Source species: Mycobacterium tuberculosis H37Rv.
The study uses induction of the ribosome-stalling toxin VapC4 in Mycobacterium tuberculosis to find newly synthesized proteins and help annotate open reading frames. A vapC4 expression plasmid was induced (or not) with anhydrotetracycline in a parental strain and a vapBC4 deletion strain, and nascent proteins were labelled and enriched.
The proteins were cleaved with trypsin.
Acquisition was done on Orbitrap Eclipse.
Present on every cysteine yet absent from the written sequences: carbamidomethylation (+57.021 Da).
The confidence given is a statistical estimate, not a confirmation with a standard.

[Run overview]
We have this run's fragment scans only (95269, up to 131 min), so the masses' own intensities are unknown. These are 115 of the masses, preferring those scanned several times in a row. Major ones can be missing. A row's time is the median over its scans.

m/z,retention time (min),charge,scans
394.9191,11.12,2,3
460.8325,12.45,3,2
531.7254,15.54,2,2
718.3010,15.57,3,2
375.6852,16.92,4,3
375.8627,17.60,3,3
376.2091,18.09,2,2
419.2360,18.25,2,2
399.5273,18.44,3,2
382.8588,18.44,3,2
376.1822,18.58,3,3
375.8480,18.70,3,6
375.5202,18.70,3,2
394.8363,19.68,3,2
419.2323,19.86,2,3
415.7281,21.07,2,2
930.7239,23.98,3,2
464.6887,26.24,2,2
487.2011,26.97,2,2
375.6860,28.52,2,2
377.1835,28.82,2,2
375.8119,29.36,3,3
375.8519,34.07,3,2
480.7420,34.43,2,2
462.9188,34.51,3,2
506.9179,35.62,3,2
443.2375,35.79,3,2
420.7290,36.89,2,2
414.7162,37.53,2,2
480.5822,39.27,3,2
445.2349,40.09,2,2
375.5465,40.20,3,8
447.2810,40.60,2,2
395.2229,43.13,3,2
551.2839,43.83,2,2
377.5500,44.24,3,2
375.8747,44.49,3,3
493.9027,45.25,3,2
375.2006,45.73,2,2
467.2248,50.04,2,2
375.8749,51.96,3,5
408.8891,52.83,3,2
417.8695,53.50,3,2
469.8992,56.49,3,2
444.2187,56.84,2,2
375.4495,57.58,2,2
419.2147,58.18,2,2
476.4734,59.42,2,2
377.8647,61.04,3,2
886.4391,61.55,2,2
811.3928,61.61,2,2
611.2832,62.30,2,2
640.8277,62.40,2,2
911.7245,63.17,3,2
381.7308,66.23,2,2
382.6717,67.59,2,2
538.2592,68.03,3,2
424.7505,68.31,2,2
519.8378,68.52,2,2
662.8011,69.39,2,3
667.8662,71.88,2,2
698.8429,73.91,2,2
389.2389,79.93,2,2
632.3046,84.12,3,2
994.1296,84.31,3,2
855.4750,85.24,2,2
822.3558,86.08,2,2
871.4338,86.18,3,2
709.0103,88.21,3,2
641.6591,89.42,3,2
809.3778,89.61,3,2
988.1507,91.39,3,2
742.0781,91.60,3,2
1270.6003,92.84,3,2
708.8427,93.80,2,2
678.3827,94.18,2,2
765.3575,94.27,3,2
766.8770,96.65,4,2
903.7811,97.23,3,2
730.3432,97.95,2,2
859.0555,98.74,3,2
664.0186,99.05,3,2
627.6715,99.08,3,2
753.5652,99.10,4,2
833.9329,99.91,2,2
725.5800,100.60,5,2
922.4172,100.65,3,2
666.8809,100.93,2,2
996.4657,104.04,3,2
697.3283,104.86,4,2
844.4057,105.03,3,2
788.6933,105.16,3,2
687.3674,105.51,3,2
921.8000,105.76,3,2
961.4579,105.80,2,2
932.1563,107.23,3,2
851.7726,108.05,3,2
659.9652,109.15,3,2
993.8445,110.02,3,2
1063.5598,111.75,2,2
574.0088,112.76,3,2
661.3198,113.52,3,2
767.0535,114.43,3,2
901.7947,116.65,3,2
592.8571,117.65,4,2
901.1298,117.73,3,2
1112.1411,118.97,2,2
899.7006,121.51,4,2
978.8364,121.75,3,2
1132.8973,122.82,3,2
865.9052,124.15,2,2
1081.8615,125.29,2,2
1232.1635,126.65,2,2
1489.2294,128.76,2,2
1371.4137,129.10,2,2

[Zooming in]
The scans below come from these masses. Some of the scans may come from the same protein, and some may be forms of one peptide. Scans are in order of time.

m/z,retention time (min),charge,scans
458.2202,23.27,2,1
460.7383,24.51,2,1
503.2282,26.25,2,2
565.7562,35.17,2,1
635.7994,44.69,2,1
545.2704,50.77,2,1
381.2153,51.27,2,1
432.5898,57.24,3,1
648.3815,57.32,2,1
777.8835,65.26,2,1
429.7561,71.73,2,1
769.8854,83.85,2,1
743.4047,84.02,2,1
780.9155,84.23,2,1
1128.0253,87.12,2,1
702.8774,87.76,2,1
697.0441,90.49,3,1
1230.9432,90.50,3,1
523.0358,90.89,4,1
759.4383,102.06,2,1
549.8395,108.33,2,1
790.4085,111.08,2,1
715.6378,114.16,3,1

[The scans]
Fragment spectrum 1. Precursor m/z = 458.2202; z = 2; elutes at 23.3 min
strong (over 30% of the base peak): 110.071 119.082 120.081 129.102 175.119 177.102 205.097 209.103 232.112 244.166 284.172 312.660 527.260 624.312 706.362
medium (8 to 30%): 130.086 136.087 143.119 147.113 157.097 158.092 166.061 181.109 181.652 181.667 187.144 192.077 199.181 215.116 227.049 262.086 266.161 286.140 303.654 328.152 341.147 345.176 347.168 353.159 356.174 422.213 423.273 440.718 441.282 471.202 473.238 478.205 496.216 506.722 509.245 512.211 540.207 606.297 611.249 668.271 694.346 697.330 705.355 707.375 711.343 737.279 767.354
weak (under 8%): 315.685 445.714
Assignment: GFSPGADHK - 0.99
From: Probable enoyl-CoA hydratase EchA12 (echA12, P9WNN7)
Fragment assignments:
  147.113 y1+
  284.172 y2+
  527.260 y5+
  624.312 y6+
  312.660 y6++
  711.343 y7+
  356.174 y7++
  205.097 b2+
  129.102 y1-H2O+
  130.086 y1-NH3+
  266.161 y2-H2O+
  509.245 y5-H2O+
  606.297 y6-H2O+
  303.654 y6-H2O++
  347.168 y7-H2O++
  177.102 a2+
  341.147 internal PGAD
  478.205 internal PGADH
  110.071 imm H
  120.081 imm F

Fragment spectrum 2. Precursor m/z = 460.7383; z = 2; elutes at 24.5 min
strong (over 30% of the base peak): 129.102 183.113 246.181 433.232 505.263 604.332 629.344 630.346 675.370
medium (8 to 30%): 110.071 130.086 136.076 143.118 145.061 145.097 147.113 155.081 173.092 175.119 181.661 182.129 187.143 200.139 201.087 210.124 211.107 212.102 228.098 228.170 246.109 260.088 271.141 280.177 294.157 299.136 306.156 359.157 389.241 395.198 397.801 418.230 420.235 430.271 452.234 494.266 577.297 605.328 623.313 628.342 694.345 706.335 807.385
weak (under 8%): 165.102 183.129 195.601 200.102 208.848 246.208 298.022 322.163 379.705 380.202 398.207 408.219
Assignment: SGTAVSGDVK - 0.99
From: Probable lipase/esterase LipG (lipG, P96935)
Fragment assignments:
  147.113 y1+
  246.181 y2+
  418.230 y4+
  505.263 y5+
  604.332 y6+
  675.370 y7+
  145.061 b2+
  246.109 b3+
  129.102 y1-H2O+
  130.086 y1-NH3+
  228.170 y2-H2O+
  294.157 y6-NH3++
  379.705 y8-H2O++
  380.202 y8-NH3++
  408.219 y9-H2O++
  228.098 b3-H2O+
  299.136 b4-H2O+
  398.207 b5-H2O+
  260.088 internal SGD
  359.157 internal VSGD
Probably co-isolated: QVAEVM(ox)TK, 2+, precursor 461.24. Ions: y3+ 395.198, y4+ 494.266, y5+ 623.313, y6+ 694.345

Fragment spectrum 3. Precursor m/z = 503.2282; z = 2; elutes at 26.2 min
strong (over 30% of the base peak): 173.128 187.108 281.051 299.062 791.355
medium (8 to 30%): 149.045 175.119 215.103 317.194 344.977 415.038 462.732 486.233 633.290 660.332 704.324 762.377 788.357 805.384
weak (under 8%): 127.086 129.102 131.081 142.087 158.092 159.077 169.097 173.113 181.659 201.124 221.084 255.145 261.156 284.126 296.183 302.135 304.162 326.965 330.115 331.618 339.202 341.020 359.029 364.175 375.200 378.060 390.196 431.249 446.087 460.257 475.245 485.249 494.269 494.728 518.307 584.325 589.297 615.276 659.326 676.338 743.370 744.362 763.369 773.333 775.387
Assignment: DVSAEEAER - 0.99
From: Probable enoyl-CoA hydratase EchA12 (echA12, P9WNN7)
Fragment assignments:
  175.119 y1+
  304.162 y2+
  375.200 y3+
  633.290 y5+
  704.324 y6+
  791.355 y7+
  215.103 b2+
  302.135 b3+
  158.092 y1-NH3+
  486.233 y4-H2O+
  615.276 y5-H2O+
  284.126 b3-H2O+
  187.108 a2+
  131.081 internal SA-CO
  159.077 internal SA

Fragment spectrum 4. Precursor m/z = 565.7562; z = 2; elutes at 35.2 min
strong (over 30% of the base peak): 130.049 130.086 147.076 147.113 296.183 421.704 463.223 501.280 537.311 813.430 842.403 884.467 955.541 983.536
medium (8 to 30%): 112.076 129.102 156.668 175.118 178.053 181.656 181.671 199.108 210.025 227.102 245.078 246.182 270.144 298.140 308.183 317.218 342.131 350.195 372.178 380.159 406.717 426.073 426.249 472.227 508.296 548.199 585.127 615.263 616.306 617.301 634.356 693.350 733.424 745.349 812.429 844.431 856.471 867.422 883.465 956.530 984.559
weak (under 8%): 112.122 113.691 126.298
Assignment: unknown

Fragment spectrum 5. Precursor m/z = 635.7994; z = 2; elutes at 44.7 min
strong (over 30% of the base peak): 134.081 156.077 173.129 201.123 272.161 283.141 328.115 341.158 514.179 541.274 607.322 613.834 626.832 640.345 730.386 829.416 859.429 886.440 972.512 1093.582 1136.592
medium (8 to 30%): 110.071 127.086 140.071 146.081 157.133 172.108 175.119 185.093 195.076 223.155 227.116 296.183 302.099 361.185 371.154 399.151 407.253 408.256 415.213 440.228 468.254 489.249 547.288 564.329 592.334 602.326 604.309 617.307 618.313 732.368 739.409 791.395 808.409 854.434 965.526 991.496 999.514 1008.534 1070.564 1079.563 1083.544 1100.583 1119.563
Assignment: ETDADVVTVNAH - 0.99
From: Uncharacterized protein Rv3778c (Rv3778c, P9WQ67)
Fragment assignments:
  156.077 y1+
  227.116 y2+
  341.158 y3+
  440.228 y4+
  541.274 y5+
  640.345 y6+
  739.409 y7+
  854.434 y8+
  328.115 b3-H2O+
  399.151 b4-H2O+
  514.179 b5-H2O+
  110.071 imm H

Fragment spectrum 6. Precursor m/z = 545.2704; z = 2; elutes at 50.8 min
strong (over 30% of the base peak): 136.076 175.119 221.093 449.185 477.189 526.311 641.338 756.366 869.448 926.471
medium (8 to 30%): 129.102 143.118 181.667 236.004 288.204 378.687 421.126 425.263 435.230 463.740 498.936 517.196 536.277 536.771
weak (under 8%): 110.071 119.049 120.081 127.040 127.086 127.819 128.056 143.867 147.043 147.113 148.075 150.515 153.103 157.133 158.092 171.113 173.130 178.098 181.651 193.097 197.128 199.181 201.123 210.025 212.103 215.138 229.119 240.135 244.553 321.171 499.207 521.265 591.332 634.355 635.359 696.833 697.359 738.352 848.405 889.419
Assignment: YGLDDTHLR - 0.99
From: Possible lipid carrier protein or keto acyl-CoA thiolase (Rv0914c, I6XWJ8)
Fragment assignments:
  175.119 y1+
  288.204 y2+
  425.263 y3+
  526.311 y4+
  641.338 y5+
  321.171 y5++
  756.366 y6+
  378.687 y6++
  869.448 y7+
  435.230 y7++
  926.471 y8+
  463.740 y8++
  221.093 b2+
  158.092 y1-NH3+
  738.352 y6-H2O+
  193.097 a2+
  143.118 internal GL-CO
  171.113 internal GL
  201.123 internal LD-CO
  229.119 internal LD
  110.071 imm H
  136.076 imm Y

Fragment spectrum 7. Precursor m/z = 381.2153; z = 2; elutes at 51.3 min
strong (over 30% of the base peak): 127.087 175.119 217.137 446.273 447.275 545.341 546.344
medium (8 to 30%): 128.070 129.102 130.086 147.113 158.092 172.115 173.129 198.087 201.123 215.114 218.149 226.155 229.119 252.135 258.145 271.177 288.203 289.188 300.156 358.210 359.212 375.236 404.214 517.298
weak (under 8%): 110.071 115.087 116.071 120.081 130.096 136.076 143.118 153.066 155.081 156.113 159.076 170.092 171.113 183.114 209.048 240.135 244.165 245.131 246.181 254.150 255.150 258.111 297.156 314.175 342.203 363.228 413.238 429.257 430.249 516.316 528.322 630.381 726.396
Assignment: MLLDAAK - 0.99
From: Possible lipid carrier protein or keto acyl-CoA thiolase (Rv0914c, I6XWJ8)
Fragment assignments:
  147.113 y1+
  218.149 y2+
  289.188 y3+
  404.214 y4+
  517.298 y5+
  630.381 y6+
  245.131 b2+
  129.102 y1-H2O+
  130.086 y1-NH3+
  201.123 y2-NH3+
  271.177 y3-H2O+
  217.137 a2+

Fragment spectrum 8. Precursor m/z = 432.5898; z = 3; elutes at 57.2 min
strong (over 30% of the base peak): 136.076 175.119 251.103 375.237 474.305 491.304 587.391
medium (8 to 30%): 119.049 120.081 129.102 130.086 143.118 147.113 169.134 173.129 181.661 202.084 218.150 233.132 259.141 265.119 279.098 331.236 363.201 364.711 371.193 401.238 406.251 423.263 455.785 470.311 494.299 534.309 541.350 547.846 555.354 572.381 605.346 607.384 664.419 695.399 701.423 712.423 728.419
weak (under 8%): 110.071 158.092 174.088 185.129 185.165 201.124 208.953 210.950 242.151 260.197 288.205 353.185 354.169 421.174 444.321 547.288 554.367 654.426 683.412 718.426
Assignment: NSIAVVNAVRPR - 0.99
From: Conserved protein (Rv0530, O06396)
Fragment assignments:
  175.119 y1+
  712.423 y6+
  406.251 y7++
  455.785 y8++
  491.304 y9++
  547.846 y10++
  202.084 b2+
  158.092 y1-NH3+
  695.399 y6-NH3+
  174.088 a2+

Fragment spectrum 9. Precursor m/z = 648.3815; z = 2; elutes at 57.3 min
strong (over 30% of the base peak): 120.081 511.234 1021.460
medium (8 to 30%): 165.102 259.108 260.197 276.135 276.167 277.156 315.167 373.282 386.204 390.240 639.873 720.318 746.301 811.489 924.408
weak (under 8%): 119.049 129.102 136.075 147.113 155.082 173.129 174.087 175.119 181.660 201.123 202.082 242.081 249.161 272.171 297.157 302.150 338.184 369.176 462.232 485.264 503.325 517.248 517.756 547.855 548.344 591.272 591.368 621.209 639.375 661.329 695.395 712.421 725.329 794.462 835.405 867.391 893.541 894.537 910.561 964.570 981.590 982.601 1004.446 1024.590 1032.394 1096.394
Same neutral mass as scan 8, in a different charge state and at about the same time. Shared peaks include that scan's b2+, y1+ and y6+.
Assignment: NSIAVVNAVRPR - 0.99
From: Conserved protein (Rv0530, O06396)
Fragment assignments:
  175.119 y1+
  272.171 y2+
  712.421 y6+
  811.489 y7+
  910.561 y8+
  981.590 y9+
  591.368 y11++
  202.082 b2+
  315.167 b3+
  386.204 b4+
  1024.590 b10+
  695.395 y6-NH3+
  794.462 y7-NH3+
  893.541 y8-NH3+
  964.570 y9-NH3+
  297.157 b3-H2O+
  369.176 b4-NH3+
  174.087 a2+
  639.375 prec-H2O++
  639.873 prec-NH3++
  894.537 y8-NH3+ iso1
  982.601 y9+ iso1
Probably co-isolated: FQPGFEEADTR, 2+, precursor 648.80. Ions: b2+ 276.135, y2+ 276.167, y4+ 462.232, y5+ 591.272, y6+ 720.318, y8+ 924.408, y9+ 1021.460

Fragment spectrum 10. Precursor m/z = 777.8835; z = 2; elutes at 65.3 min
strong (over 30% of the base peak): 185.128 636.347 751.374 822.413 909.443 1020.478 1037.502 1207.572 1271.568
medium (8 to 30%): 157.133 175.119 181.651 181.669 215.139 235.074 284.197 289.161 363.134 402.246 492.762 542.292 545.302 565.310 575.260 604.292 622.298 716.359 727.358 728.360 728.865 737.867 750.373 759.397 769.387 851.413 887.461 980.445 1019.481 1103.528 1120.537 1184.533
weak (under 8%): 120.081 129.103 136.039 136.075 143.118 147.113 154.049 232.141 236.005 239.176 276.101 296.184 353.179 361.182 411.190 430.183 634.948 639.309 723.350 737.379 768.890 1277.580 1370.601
Assignment: LAVSM(ox)QSADAYLNR - 0.99
From: Uncharacterized protein Rv3778c (Rv3778c, P9WQ67)
Fragment assignments:
  175.119 y1+
  289.161 y2+
  402.246 y3+
  565.310 y4+
  636.347 y5+
  751.374 y6+
  822.413 y7+
  909.443 y8+
  1037.502 y9+
  1184.533 y10+
  1271.568 y11+
  185.128 b2+
  284.197 b3+
  1020.478 y9-NH3+
  1120.537 y10-CH4SO+
  1207.572 y11-CH4SO+
  157.133 a2+
  235.074 internal SM(ox)
  276.101 internal M(ox)Q
  363.134 internal SM(ox)Q
  136.075 imm Y

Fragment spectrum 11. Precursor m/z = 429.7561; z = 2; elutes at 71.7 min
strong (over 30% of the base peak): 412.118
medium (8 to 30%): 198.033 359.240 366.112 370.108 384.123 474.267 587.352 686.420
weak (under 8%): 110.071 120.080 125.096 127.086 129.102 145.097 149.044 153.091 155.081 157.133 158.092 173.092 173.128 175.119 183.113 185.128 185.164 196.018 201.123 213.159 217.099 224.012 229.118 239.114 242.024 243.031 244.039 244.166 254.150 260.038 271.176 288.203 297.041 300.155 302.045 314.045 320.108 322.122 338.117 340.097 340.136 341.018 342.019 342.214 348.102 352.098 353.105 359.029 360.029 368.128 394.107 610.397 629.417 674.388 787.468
Assignment: ATVLDALR - 0.99
From: Possible lipid carrier protein or keto acyl-CoA thiolase (Rv0914c, I6XWJ8)
Fragment assignments:
  175.119 y1+
  288.203 y2+
  359.240 y3+
  474.267 y4+
  587.352 y5+
  686.420 y6+
  787.468 y7+
  173.092 b2+
  158.092 y1-NH3+
  271.176 y2-NH3+
  342.214 y3-NH3+
  155.081 b2-H2O+
  254.150 b3-H2O+
  145.097 a2+
  244.166 a3+
  300.155 internal LDA

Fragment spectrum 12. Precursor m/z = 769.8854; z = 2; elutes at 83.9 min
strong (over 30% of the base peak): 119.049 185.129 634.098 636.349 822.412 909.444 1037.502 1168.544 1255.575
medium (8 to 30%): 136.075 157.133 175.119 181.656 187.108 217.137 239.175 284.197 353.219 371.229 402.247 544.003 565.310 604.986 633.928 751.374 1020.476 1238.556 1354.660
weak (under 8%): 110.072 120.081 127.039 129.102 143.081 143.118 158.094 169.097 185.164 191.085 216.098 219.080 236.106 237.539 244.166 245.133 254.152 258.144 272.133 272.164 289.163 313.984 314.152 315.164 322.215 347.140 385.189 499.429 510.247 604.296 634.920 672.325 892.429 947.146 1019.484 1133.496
Compared with scan 10, this peptide measures about 16.00 Da lighter. The peaks in common include that scan's y2+, y3+, y4+, y5+, y6+, y7+, y8+ and y9+. Moved by the same mass: scan 10's y10+ to 1168.544, y11+ to 1255.575.
Assignment: LAVSMQSADAYLNR - 0.99
From: Uncharacterized protein Rv3778c (Rv3778c, P9WQ67)
Fragment assignments:
  175.119 y1+
  289.163 y2+
  402.247 y3+
  565.310 y4+
  636.349 y5+
  751.374 y6+
  822.412 y7+
  909.444 y8+
  1037.502 y9+
  1168.544 y10+
  1255.575 y11+
  185.129 b2+
  284.197 b3+
  371.229 b4+
  158.094 y1-NH3+
  272.133 y2-NH3+
  1019.484 y9-H2O+
  1020.476 y9-NH3+
  510.247 y9-H2O++
  1238.556 y11-NH3+
  353.219 b4-H2O+
  157.133 a2+
  169.097 internal VS-H2O
  187.108 internal VS
  191.085 internal SM-CO
  216.098 internal QS
  219.080 internal SM
  258.144 internal AVS
  347.140 internal SMQ
  136.075 imm Y

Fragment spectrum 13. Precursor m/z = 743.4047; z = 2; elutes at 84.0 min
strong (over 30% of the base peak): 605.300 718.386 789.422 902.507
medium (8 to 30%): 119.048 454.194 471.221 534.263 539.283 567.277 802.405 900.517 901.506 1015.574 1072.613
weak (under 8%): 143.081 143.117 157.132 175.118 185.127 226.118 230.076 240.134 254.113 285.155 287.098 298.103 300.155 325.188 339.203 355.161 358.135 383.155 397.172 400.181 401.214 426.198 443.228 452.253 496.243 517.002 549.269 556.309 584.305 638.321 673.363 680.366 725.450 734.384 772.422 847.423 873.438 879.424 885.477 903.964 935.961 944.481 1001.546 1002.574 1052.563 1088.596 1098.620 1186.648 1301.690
Assignment: LADNGILAIANTGSR - 0.99
From: Uncharacterized protein Rv3778c (Rv3778c, P9WQ67)
Fragment assignments:
  175.118 y1+
  534.263 y5+
  605.300 y6+
  718.386 y7+
  789.422 y8+
  902.507 y9+
  1072.613 y11+
  1186.648 y12+
  1301.690 y13+
  185.127 b2+
  300.155 b3+
  471.221 b5+
  584.305 b6+
  885.477 y9-NH3+
  397.172 b4-NH3+
  454.194 b5-NH3+
  567.277 b6-NH3+
  680.366 b7-NH3+
  157.132 a2+
  443.228 a5+
  556.309 a6+
  230.076 internal DN
  285.155 internal NGI
  287.098 internal DNG
  358.135 internal ADNG
  400.181 internal DNGI

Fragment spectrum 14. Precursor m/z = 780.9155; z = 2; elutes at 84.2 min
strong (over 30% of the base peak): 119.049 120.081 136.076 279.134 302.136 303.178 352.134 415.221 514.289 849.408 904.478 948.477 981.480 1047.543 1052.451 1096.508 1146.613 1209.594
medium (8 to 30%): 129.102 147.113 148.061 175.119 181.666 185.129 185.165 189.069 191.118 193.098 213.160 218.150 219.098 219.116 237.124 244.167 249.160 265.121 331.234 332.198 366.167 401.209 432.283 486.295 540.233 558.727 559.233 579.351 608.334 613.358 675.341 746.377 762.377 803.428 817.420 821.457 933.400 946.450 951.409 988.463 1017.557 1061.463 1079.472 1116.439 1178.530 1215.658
Assignment: SDVLVVVSSGSIDGAR - 0.99
From: Conserved protein (Rv0530, O06396)
Fragment assignments:
  175.119 y1+
  303.178 y3+
  675.341 y7+
  762.377 y8+
  849.408 y9+
  948.477 y10+
  1047.543 y11+
  1146.613 y12+
  302.136 b3+
  415.221 b4+
  514.289 b5+
  613.358 b6+
  486.295 a5+
Probably co-isolated: MGYIDCNQFTLAK, 2+, precursor 780.86. Ions: y1+ 147.113, b2+ 189.069, y2+ 218.150, y3+ 331.234, b3+ 352.134, y4+ 432.283, y5+ 579.351, y7+ 821.457, y8+ 981.480, y9+ 1096.508, y10+ 1209.594

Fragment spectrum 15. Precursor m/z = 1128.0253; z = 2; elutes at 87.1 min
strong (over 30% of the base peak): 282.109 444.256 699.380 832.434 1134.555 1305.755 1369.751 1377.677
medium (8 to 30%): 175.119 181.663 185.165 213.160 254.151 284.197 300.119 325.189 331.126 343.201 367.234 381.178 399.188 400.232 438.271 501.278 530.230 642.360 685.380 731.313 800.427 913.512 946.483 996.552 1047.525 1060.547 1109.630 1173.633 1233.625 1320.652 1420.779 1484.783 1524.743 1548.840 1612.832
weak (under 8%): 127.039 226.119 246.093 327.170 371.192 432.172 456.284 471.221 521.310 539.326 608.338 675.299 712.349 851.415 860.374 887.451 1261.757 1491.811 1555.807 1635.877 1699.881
Assignment: DPSVMNSFGSVSTNPYATGPAR - 0.99
From: Uncharacterized protein Rv3778c (Rv3778c, P9WQ67)
Fragment assignments:
  175.119 y1+
  400.232 y4+
  501.278 y5+
  832.434 y8+
  946.483 y9+
  1047.525 y10+
  1134.555 y11+
  1233.625 y12+
  1320.652 y13+
  1377.677 y14+
  1524.743 y15+
  300.119 b3+
  399.188 b4+
  530.230 b5+
  731.313 b7+
  282.109 b3-H2O+
  381.178 b4-H2O+
  371.192 a4+
  226.119 internal GPA
Probably co-isolated: IVATATSGADPVIM(ox)LTGPTPATR, 2+, precursor 1128.60. Ions: b2+ 213.160, b3+ 284.197, y4+ 444.256, b5+ 456.284, y6+ 642.360, y7+ 699.380, y8+ 800.427, b10+ 887.451, y9+ 913.512, y10+ 1060.547, y11+ 1173.633, y13+ 1369.751, y14+ 1484.783, y15+ 1555.807, y16+ 1612.832, y17+ 1699.881

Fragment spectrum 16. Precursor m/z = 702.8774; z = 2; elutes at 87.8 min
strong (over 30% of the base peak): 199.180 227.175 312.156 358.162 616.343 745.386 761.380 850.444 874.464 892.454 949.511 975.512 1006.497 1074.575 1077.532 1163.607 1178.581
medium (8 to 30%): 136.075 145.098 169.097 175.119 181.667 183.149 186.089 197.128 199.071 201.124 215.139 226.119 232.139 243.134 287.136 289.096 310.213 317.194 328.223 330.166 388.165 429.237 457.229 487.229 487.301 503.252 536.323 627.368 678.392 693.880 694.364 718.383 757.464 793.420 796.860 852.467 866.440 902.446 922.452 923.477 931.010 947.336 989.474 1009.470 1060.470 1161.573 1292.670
Assignment: LLTANFEEAVAAR - 0.99
From: Probable enoyl-CoA hydratase EchA12 (echA12, P9WNN7)
Fragment assignments:
  175.119 y1+
  317.194 y3+
  487.301 y5+
  616.343 y6+
  745.386 y7+
  892.454 y8+
  1006.497 y9+
  1077.532 y10+
  1178.581 y11+
  227.175 b2+
  328.223 b3+
  989.474 y9-NH3+
  310.213 b3-H2O+
  199.180 a2+
  693.880 prec-H2O++
  694.364 prec-NH3++
  186.089 internal AN
  197.128 internal LT-H2O
  215.139 internal LT
  287.136 internal TAN

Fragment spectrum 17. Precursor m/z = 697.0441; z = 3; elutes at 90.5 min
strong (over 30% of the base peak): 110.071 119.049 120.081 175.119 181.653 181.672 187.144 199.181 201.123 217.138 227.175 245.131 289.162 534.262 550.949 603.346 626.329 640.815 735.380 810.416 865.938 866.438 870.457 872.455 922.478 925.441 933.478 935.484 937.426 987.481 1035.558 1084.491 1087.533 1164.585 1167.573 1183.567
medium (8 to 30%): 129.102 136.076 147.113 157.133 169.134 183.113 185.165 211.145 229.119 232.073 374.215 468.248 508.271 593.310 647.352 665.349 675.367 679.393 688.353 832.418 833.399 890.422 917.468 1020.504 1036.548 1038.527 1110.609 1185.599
Assignment: LVHDVGALVVVDHSAAAPYR - 0.90
From: Uncharacterized protein Rv3778c (Rv3778c, P9WQ67)
Fragment assignments:
  175.119 y1+
  289.162 y5++
  735.380 y7+
  872.455 y8+
  987.481 y9+
  1185.599 y11+
  593.310 y11++
  870.457 y17++
  626.329 y18+++
  245.131 y4-NH3++
  1167.573 y11-H2O+
  185.165 a2+
  110.071 imm H
  136.076 imm Y
Probably co-isolated: LLELDYLGGSGTR, 2+, precursor 697.37. Ions: b2+ 227.175, y6+ 534.262, y7+ 647.352, y8+ 810.416, y9+ 925.441, y10+ 1038.527

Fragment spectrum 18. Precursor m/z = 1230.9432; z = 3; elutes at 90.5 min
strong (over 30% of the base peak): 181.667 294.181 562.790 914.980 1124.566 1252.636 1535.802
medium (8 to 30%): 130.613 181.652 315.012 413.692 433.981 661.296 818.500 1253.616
Assignment: TGVGAPDSGNGGTDHPTVQLPPVPSVGAPPAAAGGETPTR picked at isotope +1 - 0.50; else TGVGAPDSGN(deam)GGTDHPTVQLPPVPSVGAPPAAAGGETPTR - 0.10; else something else - 0.40
A deamidated peptide is hard to tell from a heavier isotope of the unmodified one.
From: Conserved protein (Rv0530, O06396), if the peptide is right
Fragment assignments for the first candidate:
  1124.566 y12+
  562.790 y12++
  1252.636 y14+
  1535.802 y17+
  914.980 y20++
  294.181 internal PPV

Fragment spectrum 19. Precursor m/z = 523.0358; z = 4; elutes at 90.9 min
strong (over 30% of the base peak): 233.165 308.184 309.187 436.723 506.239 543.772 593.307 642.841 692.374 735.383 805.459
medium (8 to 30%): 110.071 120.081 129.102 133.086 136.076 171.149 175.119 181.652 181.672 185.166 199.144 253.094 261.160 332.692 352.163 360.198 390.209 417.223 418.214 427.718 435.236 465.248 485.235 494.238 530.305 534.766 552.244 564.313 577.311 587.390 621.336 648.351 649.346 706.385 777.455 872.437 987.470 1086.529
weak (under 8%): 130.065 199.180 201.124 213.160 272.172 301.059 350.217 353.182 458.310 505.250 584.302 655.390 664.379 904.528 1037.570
Same neutral mass as scan 17, in a different charge state and at about the same time. The peaks in common include scan 17's y1+, y7+, y8+, y9+ and y11++.
Assignment: LVHDVGALVVVDHSAAAPYR - 0.99
From: Uncharacterized protein Rv3778c (Rv3778c, P9WQ67)
Fragment assignments:
  175.119 y1+
  435.236 y3+
  577.311 y5+
  648.351 y6+
  735.383 y7+
  872.437 y8+
  436.723 y8++
  987.470 y9+
  494.238 y9++
  1086.529 y10+
  543.772 y10++
  593.307 y11++
  642.841 y12++
  213.160 b2+
  350.217 b3+
  465.248 b4+
  564.313 b5+
  621.336 b6+
  692.374 b7+
  805.459 b8+
  904.528 b9+
  417.223 y3-H2O+
  418.214 y3-NH3+
  427.718 y8-H2O++
  485.235 y9-H2O++
  534.766 y10-H2O++
  584.302 y11-H2O++
  185.166 a2+
  664.379 a7+
  171.149 internal VV-CO
  199.144 internal VV
  253.094 internal HD
  352.163 internal VHD
  110.071 imm H
  136.076 imm Y

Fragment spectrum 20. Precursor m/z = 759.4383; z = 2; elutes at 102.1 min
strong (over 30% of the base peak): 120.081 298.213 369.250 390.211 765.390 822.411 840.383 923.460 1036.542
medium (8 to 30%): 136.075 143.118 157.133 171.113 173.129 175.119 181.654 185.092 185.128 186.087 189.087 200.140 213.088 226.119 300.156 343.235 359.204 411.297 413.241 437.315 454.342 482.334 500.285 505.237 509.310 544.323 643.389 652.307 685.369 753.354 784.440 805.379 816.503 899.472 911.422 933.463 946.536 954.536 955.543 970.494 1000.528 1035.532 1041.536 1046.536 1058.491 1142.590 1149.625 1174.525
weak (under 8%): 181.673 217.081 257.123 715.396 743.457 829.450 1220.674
Assignment: ALLALLTGPPPDSPR - 0.99
From: Probable lipase/esterase LipG (lipG, P96935)
Fragment assignments:
  175.119 y1+
  359.204 y3+
  765.390 y7+
  822.411 y8+
  923.460 y9+
  1036.542 y10+
  1149.625 y11+
  1220.674 y12+
  185.128 b2+
  298.213 b3+
  369.250 b4+
  482.334 b5+
  805.379 y8-NH3+
  157.133 a2+
  454.342 a5+
  185.092 internal SP
  213.088 internal PD
  411.297 internal LLAL
Probably co-isolated: AVEIVGQAMTTDFASTFDGSAR, 3+, precursor 758.70. Ions: b2+ 171.113, b3+ 300.156, y4+ 390.211, b4+ 413.241, y5+ 505.237, y6+ 652.307, y7+ 753.354, y8+ 840.383, b9+ 899.472, y9+ 911.422, y10+ 1058.491

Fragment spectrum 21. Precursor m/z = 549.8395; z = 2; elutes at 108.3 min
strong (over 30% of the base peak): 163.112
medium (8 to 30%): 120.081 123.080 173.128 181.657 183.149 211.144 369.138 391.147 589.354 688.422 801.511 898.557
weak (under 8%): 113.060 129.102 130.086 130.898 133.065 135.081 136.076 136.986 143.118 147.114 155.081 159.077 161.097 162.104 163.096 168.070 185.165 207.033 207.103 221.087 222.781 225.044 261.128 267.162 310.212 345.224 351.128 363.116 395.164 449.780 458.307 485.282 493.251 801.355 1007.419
Assignment: SLPLVMLIGR - 0.99
From: Uncharacterized protein Rv3778c (Rv3778c, P9WQ67)
Fragment assignments:
  345.224 y3+
  458.307 y4+
  589.354 y5+
  688.422 y6+
  801.511 y7+
  898.557 y8+
  449.780 y8++
  173.128 a2+
  310.212 internal PLV

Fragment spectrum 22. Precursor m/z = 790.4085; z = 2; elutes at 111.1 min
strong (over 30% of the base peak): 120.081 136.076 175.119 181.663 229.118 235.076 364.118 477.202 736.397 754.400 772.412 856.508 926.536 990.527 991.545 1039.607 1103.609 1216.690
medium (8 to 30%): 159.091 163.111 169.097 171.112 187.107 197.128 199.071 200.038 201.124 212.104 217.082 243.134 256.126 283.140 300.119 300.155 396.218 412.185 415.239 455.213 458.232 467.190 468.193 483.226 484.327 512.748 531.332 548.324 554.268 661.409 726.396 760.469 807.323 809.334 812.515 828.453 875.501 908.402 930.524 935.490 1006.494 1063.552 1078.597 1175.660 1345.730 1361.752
Assignment: SM(ox)ELLDDVILM(ox)LR - 0.99
From: Probable enoyl-CoA hydratase EchA12 (echA12, P9WNN7)
Fragment assignments:
  175.119 y1+
  548.324 y4+
  661.409 y5+
  760.469 y6+
  875.501 y7+
  990.527 y8+
  1103.609 y9+
  1216.690 y10+
  1345.730 y11+
  235.076 b2+
  364.118 b3+
  477.202 b4+
  484.327 y4-CH4SO+
  1039.607 y9-CH4SO+
  300.119 b3-CH4SO+

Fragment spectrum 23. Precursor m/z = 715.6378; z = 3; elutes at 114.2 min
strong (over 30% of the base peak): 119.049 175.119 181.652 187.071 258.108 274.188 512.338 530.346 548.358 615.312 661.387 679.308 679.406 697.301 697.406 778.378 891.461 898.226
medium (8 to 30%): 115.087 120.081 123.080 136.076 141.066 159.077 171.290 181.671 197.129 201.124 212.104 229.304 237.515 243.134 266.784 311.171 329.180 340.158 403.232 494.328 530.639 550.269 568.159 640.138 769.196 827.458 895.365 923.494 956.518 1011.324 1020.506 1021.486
Assignment: not identified

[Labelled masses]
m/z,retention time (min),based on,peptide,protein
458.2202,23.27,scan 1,GFSPGADHK,echA12
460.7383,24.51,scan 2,SGTAVSGDVK,lipG
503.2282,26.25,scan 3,DVSAEEAER,echA12
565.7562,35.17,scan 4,unknown,-
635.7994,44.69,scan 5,ETDADVVTVNAH,Rv3778c
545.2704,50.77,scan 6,YGLDDTHLR,Possible lipid carrier protein or keto acyl-CoA thiolase (I6XWJ8)
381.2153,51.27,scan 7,MLLDAAK,Possible lipid carrier protein or keto acyl-CoA thiolase (I6XWJ8)
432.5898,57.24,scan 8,NSIAVVNAVRPR,Conserved protein (O06396)
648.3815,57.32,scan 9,NSIAVVNAVRPR,Conserved protein (O06396)
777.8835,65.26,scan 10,LAVSM(ox)QSADAYLNR,Rv3778c
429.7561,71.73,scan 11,ATVLDALR,Possible lipid carrier protein or keto acyl-CoA thiolase (I6XWJ8)
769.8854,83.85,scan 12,LAVSMQSADAYLNR,Rv3778c
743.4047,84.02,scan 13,LADNGILAIANTGSR,Rv3778c
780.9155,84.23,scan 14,SDVLVVVSSGSIDGAR,Conserved protein (O06396)
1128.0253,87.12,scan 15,DPSVMNSFGSVSTNPYATGPAR,Rv3778c
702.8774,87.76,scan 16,LLTANFEEAVAAR,echA12
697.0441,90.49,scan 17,LVHDVGALVVVDHSAAAPYR,Rv3778c
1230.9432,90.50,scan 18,TGVGAPDSGNGGTDHPTVQLPPVPSVGAPPAAAGGETPTR picked at isotope +1 (uncertain),"Conserved protein (O06396), if the peptide is right"
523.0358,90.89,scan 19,LVHDVGALVVVDHSAAAPYR,Rv3778c
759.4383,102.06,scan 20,ALLALLTGPPPDSPR,lipG
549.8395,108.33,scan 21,SLPLVMLIGR,Rv3778c
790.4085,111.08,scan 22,SM(ox)ELLDDVILM(ox)LR,echA12
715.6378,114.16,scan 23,unknown,-

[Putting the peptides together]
- Scans 1, 3, 16 and 22: 4 peptides of Probable enoyl-CoA hydratase EchA12 (echA12, P9WNN7). These scans cover residues 75-83, 103-115, 189-197 and 261-273 of its 285 residues.
- Scans 2 and 20: 2 peptides of Probable lipase/esterase LipG (lipG, P96935). These scans cover residues 5-14 and 162-176 of its 301 residues.
- Scans 5, 10, 12, 13, 15, 17, 19 and 21: 6 peptides of Uncharacterized protein Rv3778c (Rv3778c, P9WQ67). These scans cover residues 182-201, 207-218, 232-253, 289-302, 313-322 and 346-360 of its 398 residues.
- Scans 6, 7 and 11: 3 peptides of Possible lipid carrier protein or keto acyl-CoA thiolase (Rv0914c, I6XWJ8). These scans cover residues 167-175, 285-292 and 366-372 of its 412 residues.
- Scans 8, 9 and 14: 2 peptides of Conserved protein (Rv0530, O06396). These scans cover residues 288-303 and 323-334 of its 405 residues. Scan 18 may belong here too.